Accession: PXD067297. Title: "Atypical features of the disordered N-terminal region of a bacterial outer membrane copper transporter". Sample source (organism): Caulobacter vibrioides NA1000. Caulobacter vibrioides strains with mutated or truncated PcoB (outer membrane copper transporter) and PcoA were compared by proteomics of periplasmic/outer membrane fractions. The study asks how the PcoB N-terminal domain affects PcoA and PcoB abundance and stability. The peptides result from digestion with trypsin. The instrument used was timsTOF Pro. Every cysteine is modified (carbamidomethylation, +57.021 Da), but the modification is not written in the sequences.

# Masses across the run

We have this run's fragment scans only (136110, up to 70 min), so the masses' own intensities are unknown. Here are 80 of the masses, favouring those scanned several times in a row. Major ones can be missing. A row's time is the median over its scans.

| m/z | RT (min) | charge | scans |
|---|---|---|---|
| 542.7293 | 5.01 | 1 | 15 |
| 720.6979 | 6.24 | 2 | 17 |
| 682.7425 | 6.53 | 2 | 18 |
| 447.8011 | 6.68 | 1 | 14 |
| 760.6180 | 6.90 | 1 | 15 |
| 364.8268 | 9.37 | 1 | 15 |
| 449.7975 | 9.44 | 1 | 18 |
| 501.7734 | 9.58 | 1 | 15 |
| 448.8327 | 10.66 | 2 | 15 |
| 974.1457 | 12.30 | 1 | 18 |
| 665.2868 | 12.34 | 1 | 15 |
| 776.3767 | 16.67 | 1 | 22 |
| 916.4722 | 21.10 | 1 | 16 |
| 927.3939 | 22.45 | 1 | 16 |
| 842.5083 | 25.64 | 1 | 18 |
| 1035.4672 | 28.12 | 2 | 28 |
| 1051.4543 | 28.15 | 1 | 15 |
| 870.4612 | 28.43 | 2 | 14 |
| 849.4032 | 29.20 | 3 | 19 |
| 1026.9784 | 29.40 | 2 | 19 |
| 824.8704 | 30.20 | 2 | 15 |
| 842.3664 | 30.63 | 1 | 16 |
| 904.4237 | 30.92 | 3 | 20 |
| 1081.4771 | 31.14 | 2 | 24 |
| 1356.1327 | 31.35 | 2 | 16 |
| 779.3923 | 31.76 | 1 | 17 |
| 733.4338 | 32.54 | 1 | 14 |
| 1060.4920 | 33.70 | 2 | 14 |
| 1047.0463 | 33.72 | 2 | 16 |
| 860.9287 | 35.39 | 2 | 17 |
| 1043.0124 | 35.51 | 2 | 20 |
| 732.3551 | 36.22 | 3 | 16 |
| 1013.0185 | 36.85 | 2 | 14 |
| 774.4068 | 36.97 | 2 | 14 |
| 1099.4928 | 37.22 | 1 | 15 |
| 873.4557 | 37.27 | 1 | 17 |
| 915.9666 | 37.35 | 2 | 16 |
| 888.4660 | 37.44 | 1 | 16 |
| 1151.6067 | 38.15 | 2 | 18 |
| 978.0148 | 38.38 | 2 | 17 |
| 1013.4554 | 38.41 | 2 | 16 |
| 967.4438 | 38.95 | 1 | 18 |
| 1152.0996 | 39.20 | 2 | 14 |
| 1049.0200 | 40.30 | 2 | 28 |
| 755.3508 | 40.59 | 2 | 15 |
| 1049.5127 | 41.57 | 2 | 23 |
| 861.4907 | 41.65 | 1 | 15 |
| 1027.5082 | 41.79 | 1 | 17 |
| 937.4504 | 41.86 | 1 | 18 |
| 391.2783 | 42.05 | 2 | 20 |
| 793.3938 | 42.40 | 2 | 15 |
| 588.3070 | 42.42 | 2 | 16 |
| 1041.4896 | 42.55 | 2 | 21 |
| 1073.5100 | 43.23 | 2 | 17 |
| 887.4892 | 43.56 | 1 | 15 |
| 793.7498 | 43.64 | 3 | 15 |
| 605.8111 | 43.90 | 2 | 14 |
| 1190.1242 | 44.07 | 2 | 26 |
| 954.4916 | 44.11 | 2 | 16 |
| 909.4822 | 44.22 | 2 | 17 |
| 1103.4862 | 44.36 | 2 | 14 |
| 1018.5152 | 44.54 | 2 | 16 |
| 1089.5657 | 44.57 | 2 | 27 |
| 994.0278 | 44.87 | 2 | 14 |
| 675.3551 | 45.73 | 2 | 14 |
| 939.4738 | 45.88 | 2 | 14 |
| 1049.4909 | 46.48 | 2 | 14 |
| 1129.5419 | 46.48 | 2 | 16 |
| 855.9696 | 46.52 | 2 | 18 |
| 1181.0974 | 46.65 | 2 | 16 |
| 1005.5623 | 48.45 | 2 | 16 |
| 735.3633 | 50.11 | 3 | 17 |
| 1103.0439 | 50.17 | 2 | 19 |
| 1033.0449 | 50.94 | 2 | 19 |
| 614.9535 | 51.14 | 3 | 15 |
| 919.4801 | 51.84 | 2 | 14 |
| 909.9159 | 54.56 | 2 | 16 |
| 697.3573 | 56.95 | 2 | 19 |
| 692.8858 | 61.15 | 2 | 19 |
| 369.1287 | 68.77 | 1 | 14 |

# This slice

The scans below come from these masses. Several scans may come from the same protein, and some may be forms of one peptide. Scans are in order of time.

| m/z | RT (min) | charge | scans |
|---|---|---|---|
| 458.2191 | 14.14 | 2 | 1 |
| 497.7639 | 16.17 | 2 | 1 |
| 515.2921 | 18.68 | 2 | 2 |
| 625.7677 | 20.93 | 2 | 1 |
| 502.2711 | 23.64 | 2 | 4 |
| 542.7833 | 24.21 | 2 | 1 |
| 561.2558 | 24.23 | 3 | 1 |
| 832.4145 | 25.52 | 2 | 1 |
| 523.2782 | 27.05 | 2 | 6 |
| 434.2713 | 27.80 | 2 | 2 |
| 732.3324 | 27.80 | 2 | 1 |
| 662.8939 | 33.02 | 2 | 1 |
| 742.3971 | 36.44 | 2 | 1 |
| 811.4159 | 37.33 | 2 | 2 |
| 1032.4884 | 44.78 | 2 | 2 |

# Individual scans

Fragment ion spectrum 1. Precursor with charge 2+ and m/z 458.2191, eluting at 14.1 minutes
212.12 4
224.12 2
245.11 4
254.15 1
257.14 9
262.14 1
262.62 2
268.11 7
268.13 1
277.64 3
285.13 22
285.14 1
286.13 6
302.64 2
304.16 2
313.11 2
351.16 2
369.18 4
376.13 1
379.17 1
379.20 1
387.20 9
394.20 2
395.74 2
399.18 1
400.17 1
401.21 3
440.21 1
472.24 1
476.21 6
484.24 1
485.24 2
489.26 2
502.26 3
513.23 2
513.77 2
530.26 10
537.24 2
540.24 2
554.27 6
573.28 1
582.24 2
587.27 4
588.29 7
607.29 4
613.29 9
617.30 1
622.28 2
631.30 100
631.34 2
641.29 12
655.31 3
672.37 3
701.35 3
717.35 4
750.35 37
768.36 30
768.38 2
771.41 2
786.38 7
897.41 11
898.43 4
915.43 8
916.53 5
Suggested sequence: FHTERPE
Match confidence: 0.99
Source protein: Tryptophan 2,3-dioxygenase (kynA, Q9A4E8)
Peak assignments: 245.11: y2; 401.21: y3; 530.26: y4; 631.30: y5; 768.36: y6; 285.13: b2; 768.38: b6; 513.23: y4-NH3; 613.29: y5-H2O; 750.35: y6-H2O; 257.14: a2; 915.43: precursor; 369.18: internal TER-H2O; 387.20: internal TER

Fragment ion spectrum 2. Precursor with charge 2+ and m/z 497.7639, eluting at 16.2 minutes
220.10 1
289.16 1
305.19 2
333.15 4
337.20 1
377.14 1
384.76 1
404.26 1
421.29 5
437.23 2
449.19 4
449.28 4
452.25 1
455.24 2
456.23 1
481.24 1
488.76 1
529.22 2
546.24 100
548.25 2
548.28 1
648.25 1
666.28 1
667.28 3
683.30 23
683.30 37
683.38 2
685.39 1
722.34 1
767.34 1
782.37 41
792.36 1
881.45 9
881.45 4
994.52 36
Suggested sequence: LVVHPCNR
Match confidence: 0.99
Source protein: LacI-family transcriptional regulator (CCNA_01556, A0A0H3C7Q7)
Peak assignments: 449.19: y3; 546.24: y4; 683.30: y5; 782.37: y6; 881.45: y7; 449.28: b4; 529.22: y4-NH3; 666.28: y5-NH3; 421.29: a4; 488.76: precursor-H2O²⁺; 994.52: precursor

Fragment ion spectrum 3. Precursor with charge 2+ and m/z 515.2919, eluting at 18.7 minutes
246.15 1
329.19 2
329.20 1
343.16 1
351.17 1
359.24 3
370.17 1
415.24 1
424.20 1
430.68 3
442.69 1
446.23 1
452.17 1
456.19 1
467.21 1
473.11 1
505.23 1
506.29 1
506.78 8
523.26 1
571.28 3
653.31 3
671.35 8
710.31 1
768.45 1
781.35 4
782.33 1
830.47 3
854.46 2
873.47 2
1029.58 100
Suggested sequence: RATINDIAR
Match confidence: 0.90
Source protein: LacI-family transcriptional regulator (CCNA_01556, A0A0H3C7Q7)
Peak assignments: 359.24: y3; 873.47: y8; 329.20: b3; 671.35: b6; 571.28: y5-NH3; 506.29: precursor-H2O²⁺; 506.78: precursor-NH3²⁺; 1029.58: precursor

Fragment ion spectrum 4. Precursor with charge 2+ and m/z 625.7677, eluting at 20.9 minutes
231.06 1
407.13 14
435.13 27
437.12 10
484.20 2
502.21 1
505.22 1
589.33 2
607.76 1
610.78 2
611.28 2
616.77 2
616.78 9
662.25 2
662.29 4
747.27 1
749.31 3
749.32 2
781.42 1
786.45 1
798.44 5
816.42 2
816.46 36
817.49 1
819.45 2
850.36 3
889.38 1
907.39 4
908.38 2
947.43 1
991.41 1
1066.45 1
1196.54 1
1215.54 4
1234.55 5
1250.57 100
Suggested sequence: DDLGTSSGFQSH
Match confidence: 0.90
Source protein: Tryptophan 2,3-dioxygenase (kynA, Q9A4E8)
Peak assignments: 662.29: y6; 749.32: y7; 850.36: y8; 907.39: y9; 502.21: b5; 889.38: y9-H2O; 484.20: b5-H2O; 991.41: b10-NH3; 616.77: precursor-H2O²⁺

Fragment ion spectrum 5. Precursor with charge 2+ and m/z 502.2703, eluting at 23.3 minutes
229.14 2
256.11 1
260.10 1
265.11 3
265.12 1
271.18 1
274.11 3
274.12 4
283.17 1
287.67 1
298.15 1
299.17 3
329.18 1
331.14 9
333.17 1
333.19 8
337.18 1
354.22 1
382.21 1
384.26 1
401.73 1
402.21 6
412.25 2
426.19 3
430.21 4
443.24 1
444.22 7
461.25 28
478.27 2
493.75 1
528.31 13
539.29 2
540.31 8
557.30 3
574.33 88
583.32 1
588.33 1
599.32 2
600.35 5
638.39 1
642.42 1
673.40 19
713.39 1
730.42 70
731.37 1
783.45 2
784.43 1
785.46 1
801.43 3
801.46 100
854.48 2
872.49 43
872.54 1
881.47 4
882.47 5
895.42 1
Suggested sequence: MAAGVLQSAR
Match confidence: 0.99
Source protein: LacI-family transcriptional regulator (CCNA_01556, A0A0H3C7Q7)
Peak assignments: 333.19: y3; 461.25: y4; 574.33: y5; 287.67: y5²⁺; 673.40: y6; 730.42: y7; 801.46: y8; 872.49: y9; 274.12: b3; 331.14: b4; 430.21: b5; 443.24: y4-H2O; 444.22: y4-NH3; 557.30: y5-NH3; 713.39: y7-NH3; 783.45: y8-H2O; 784.43: y8-NH3; 854.48: y9-H2O; 256.11: b3-H2O; 402.21: a5; 493.75: precursor-NH3²⁺; 299.17: internal AAGV

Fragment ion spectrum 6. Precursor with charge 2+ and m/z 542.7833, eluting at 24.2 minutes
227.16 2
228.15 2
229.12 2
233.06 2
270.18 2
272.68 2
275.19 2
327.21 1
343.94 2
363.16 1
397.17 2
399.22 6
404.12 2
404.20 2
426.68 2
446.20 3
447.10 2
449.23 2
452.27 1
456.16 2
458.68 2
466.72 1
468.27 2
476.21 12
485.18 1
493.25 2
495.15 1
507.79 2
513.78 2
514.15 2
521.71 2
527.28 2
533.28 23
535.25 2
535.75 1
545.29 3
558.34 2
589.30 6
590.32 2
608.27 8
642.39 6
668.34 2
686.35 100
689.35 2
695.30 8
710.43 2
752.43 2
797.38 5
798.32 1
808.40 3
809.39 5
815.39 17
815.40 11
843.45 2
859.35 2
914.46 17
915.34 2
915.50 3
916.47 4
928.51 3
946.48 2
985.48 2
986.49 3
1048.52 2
Suggested sequence: VAVEPLGEDR
Match confidence: 0.99
Source protein: DNA repair protein RecN (CCNA_02062, A0A0H3C835)
Peak assignments: 476.21: y4; 589.30: y5; 686.35: y6; 815.39: y7; 914.46: y8; 985.48: y9; 493.25: y9²⁺; 270.18: b3; 399.22: b4; 668.34: y6-H2O; 797.38: y7-H2O; 229.12: internal VE

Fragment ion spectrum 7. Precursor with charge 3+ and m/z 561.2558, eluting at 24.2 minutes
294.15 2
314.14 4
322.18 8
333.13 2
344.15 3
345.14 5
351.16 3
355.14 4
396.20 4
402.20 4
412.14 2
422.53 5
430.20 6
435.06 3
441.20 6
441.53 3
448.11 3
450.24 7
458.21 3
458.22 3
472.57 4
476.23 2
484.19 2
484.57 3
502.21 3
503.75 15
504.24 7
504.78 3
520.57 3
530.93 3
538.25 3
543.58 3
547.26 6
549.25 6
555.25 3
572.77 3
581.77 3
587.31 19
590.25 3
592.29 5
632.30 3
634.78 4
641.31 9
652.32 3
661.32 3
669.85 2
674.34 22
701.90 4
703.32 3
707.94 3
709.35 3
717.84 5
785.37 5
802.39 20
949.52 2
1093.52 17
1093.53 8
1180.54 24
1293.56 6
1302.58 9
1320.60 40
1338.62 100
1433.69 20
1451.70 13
Relative to scan 4, the neutral mass is about 431.22 Da heavier. Recurring here: scan 4's b5. Shifted by that mass: scan 4's y6 to 1093.52 (y9 here), y7 to 1180.54 (y10 here), y9 to 1338.62 (y12 here).
Suggested sequence: DDLGTSSGFQSHQFR
Match confidence: 0.99
Source protein: Tryptophan 2,3-dioxygenase (kynA, Q9A4E8)
Peak assignments: 322.18: y2; 450.24: y3; 587.31: y4; 674.34: y5; 802.39: y6; 503.75: y8²⁺; 1093.52: y9; 547.26: y9²⁺; 1180.54: y10; 641.31: y11²⁺; 1338.62: y12; 1451.70: y13; 484.57: y13³⁺; 344.15: b3; 502.21: b5; 785.37: y6-NH3; 538.25: y9-H2O²⁺; 581.77: y10-H2O²⁺; 632.30: y11-H2O²⁺; 1320.60: y12-H2O; 1433.69: y13-H2O; 717.84: y13-NH3²⁺; 555.25: precursor-H2O³⁺

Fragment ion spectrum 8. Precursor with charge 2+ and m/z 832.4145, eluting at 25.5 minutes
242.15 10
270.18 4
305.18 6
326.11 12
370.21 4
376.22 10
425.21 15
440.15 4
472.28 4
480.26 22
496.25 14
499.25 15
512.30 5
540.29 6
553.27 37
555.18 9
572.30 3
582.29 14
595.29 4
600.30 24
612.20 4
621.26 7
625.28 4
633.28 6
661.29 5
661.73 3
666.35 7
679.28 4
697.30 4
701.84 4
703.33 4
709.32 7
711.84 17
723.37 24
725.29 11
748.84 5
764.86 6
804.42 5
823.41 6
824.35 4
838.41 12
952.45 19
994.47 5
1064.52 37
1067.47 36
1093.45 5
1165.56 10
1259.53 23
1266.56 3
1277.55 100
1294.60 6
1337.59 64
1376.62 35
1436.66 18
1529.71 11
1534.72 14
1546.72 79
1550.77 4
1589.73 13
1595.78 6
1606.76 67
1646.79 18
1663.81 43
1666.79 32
Suggested sequence: LQQETPDDYVVATGK
Match confidence: 0.75
Runners-up: something else (prob. 0.25)
Source protein: GDP-mannose 4,6-dehydratase (gmd, O85352), if the peptide is right
Peak assignments: 305.18: y3; 376.22: y4; 1064.52: y10; 1165.56: y11; 1294.60: y12; 711.84: y13²⁺; 242.15: b2; 370.21: b3; 499.25: b4; 600.30: b5; 703.33: y13-NH3²⁺; 582.29: b5-H2O; 823.41: precursor-H2O²⁺; 1663.81: precursor

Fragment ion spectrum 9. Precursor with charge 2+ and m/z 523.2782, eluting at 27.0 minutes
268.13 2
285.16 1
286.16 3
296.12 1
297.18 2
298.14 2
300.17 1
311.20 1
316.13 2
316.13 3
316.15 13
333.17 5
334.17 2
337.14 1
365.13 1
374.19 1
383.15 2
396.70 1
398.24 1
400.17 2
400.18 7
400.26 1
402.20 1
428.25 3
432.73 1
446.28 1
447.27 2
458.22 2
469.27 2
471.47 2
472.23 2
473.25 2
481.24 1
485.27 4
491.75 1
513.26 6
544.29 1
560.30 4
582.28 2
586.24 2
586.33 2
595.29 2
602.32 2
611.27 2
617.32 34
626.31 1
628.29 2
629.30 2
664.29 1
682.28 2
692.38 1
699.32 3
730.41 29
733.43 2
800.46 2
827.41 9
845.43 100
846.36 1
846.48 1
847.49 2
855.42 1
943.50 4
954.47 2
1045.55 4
Suggested sequence: TVDLGNLDAK
Match confidence: 0.99
Source protein: GDP-mannose 4,6-dehydratase (gmd, O85352)
Peak assignments: 333.17: y3; 560.30: y5; 617.32: y6; 730.41: y7; 845.43: y8; 316.15: b3; 428.25: y4-H2O; 827.41: y8-H2O; 298.14: b3-H2O; 1045.55: precursor; 285.16: internal LGN; 400.18: internal DLGN

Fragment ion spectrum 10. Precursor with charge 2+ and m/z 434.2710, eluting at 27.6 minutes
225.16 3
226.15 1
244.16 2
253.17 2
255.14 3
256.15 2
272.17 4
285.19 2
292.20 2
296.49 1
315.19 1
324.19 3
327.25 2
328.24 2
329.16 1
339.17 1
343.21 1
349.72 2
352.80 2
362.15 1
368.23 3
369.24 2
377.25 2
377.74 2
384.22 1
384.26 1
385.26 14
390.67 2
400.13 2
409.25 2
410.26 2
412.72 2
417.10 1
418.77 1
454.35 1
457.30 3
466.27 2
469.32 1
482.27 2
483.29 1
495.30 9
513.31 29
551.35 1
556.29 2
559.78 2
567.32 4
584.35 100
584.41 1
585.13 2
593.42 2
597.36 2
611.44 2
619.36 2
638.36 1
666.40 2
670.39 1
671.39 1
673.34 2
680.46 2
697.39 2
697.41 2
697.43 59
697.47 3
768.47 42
Suggested sequence: VAIAQLPR
Match confidence: 0.99
Source protein: Tryptophan 2,3-dioxygenase (kynA, Q9A4E8)
Peak assignments: 272.17: y2; 385.26: y3; 513.31: y4; 584.35: y5; 697.43: y6; 768.47: y7; 483.29: b5; 255.14: y2-NH3; 368.23: y3-NH3; 567.32: y5-NH3; 466.27: b5-NH3

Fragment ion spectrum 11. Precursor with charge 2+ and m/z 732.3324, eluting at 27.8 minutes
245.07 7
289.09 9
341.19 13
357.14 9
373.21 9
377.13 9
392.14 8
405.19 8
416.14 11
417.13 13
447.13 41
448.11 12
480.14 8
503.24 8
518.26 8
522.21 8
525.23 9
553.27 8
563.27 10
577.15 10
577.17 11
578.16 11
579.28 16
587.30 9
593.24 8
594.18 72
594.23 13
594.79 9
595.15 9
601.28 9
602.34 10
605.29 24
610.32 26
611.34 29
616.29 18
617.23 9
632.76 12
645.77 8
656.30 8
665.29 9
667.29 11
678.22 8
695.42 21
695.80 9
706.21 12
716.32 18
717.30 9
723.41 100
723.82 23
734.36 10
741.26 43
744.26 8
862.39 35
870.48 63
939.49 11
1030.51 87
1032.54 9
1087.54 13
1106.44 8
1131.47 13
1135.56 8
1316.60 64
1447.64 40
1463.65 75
Suggested sequence: SPRPTAIFCGNDE
Match confidence: 0.99
Source protein: LacI-family transcriptional regulator (CCNA_01556, A0A0H3C7Q7)
Peak assignments: 377.13: y3; 594.18: y5; 741.26: y6; 341.19: b3; 610.32: b6; 723.41: b7; 870.48: b8; 1030.51: b9; 1087.54: b10; 1316.60: b12; 245.07: y2-H2O; 416.14: y4-H2O; 417.13: y4-NH3; 577.15: y5-NH3; 1106.44: y10-NH3; 695.42: a7; 723.82: precursor-NH3²⁺; 1463.65: precursor; 447.13: internal CGND

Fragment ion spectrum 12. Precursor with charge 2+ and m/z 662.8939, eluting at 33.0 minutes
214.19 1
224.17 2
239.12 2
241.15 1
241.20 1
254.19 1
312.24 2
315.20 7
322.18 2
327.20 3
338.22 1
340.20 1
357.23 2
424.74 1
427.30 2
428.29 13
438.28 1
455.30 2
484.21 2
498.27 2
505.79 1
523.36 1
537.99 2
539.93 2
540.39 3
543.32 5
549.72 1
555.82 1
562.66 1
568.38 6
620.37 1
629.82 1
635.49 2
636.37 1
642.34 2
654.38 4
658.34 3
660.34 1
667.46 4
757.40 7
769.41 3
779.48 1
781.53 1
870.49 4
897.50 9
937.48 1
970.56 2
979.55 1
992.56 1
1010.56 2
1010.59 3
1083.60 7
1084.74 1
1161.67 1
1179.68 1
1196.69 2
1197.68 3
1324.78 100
Suggested sequence: KLNVLVDDLPAK
Match confidence: 0.99
Source protein: DNA repair protein RecN (CCNA_02062, A0A0H3C835)
Peak assignments: 315.20: y3; 428.29: y4; 543.32: y5; 658.34: y6; 757.40: y7; 870.49: y8; 1083.60: y10; 1196.69: y11; 455.30: b4; 568.38: b5; 667.46: b6; 897.50: b8; 1010.59: b9; 505.79: b9²⁺; 1179.68: y11-NH3; 224.17: b2-H2O; 338.22: b3-H2O; 438.28: b4-NH3; 992.56: b9-H2O; 1161.67: b11-NH3; 214.19: a2; 427.30: a4; 540.39: a5; 654.38: precursor-NH3²⁺; 1324.78: precursor; 327.20: internal LNV

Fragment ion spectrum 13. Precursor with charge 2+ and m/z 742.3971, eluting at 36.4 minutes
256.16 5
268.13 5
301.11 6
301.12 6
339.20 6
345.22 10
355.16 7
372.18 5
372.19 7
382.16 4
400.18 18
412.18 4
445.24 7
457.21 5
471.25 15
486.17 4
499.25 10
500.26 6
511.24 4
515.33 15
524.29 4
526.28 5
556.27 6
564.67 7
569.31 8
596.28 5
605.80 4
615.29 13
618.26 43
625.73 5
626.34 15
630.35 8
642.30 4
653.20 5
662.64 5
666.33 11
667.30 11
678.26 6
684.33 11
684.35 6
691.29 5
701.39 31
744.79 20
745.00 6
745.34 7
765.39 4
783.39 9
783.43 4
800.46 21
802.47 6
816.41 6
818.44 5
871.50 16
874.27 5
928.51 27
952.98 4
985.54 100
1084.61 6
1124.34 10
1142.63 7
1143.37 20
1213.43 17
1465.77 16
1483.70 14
Suggested sequence: VDQGVGGAVADAVGLR
Match confidence: 0.99
Source protein: DNA repair protein RecN (CCNA_02062, A0A0H3C835)
Peak assignments: 345.22: y3; 515.33: y5; 630.35: y6; 701.39: y7; 800.46: y8; 871.50: y9; 928.51: y10; 985.54: y11; 1084.61: y12; 400.18: b4; 499.25: b5; 556.27: b6; 684.33: b8; 783.39: b9; 783.43: y8-NH3; 626.34: y14-H2O²⁺; 684.35: y15-NH3²⁺; 382.16: b4-H2O; 667.30: b8-NH3; 765.39: b9-H2O; 471.25: a5

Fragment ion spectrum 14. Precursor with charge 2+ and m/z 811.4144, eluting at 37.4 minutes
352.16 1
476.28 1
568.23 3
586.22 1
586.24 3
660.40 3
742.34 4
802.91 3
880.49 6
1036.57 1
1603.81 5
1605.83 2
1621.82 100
Suggested sequence: PGTGGTDGVGYLASTLR
Match confidence: 0.90
Source protein: Tryptophan 2,3-dioxygenase (kynA, Q9A4E8)
Peak assignments: 476.28: y4; 660.40: y6; 880.49: y8; 1036.57: y10; 586.24: b7; 742.34: b9; 352.16: b5-H2O; 568.23: b7-H2O; 1621.82: precursor

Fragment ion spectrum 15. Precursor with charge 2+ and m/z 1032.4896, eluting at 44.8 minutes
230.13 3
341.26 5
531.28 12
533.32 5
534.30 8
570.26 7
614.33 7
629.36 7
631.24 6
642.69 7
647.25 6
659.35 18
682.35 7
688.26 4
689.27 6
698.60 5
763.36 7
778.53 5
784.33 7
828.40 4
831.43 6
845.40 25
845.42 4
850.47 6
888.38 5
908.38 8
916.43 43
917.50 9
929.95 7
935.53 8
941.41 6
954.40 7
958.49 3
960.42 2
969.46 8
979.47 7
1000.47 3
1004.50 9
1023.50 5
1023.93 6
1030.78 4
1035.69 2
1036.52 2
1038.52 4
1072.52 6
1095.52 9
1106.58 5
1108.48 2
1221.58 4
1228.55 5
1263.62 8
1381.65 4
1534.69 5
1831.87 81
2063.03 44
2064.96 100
Suggested sequence: MTPDDQLSAFLGEQPATSR
Match confidence: 0.90
Source protein: Uncharacterized protein (CCNA_01719, A0A0H3CA49)
Peak assignments: 531.28: y5; 659.35: y6; 845.42: y8; 958.49: y9; 1263.62: y12; 1831.87: y17; 916.43: y17²⁺; 688.26: b6; 888.38: b8; 784.33: b7-NH3; 941.41: b9-H2O; 1023.50: precursor-H2O²⁺

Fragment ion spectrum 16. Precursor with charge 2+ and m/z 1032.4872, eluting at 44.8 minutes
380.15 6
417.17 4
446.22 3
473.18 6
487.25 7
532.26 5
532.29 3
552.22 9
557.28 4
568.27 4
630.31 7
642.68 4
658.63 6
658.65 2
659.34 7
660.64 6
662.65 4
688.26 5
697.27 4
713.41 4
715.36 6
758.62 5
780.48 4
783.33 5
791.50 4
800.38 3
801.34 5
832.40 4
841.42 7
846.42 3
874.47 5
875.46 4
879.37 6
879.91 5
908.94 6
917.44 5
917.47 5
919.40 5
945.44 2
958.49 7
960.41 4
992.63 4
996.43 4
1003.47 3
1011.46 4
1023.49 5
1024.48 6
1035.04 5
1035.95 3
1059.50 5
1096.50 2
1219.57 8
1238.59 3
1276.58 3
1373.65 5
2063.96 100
The same precursor as scan 15 and at about the same time. Recurring here: scan 15's b6, y6 and y9.
Suggested sequence: MTPDDQLSAFLGEQPATSR
Match confidence: 0.90
Source protein: Uncharacterized protein (CCNA_01719, A0A0H3CA49)
Peak assignments: 659.34: y6; 958.49: y9; 688.26: b6; 801.34: b7; 1219.57: b11; 1276.58: b12; 783.33: b7-H2O; 2063.96: precursor

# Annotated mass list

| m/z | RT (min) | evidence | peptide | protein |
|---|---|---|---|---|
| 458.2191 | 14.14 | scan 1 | FHTERPE | kynA |
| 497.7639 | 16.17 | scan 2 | LVVHPCNR | LacI-family transcriptional regulator (A0A0H3C7Q7) |
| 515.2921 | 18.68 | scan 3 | RATINDIAR | LacI-family transcriptional regulator (A0A0H3C7Q7) |
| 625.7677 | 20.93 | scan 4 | DDLGTSSGFQSH | kynA |
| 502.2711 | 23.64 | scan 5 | MAAGVLQSAR | LacI-family transcriptional regulator (A0A0H3C7Q7) |
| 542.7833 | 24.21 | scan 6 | VAVEPLGEDR | DNA repair protein RecN (A0A0H3C835) |
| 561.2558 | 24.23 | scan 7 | DDLGTSSGFQSHQFR | kynA |
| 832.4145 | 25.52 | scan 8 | LQQETPDDYVVATGK (uncertain) | gmd, if the peptide is right |
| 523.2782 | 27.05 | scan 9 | TVDLGNLDAK | gmd |
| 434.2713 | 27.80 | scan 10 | VAIAQLPR | kynA |
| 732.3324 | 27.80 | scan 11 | SPRPTAIFCGNDE | LacI-family transcriptional regulator (A0A0H3C7Q7) |
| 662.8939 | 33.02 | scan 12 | KLNVLVDDLPAK | DNA repair protein RecN (A0A0H3C835) |
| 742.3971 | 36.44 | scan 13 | VDQGVGGAVADAVGLR | DNA repair protein RecN (A0A0H3C835) |
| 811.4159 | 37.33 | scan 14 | PGTGGTDGVGYLASTLR | kynA |
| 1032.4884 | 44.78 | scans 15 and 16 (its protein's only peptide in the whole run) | MTPDDQLSAFLGEQPATSR | Uncharacterized protein (A0A0H3CA49) (rests on one peptide) |

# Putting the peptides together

- Scans 1, 4, 7, 10 and 14: 5 peptides of Tryptophan 2,3-dioxygenase (kynA, Q9A4E8). These scans cover residues 99-113, 129-135, 152-159 and 233-249 of its 263 residues.
- Scans 2, 3, 5 and 11: 4 peptides of LacI-family transcriptional regulator (CCNA_01556, A0A0H3C7Q7). These scans cover residues 24-32, 115-122 and 260-282 of its 357 residues.
- Scans 6, 12 and 13: 3 peptides of DNA repair protein RecN (CCNA_02062, A0A0H3C835). These scans cover residues 324-335, 405-414 and 474-489 of its 568 residues.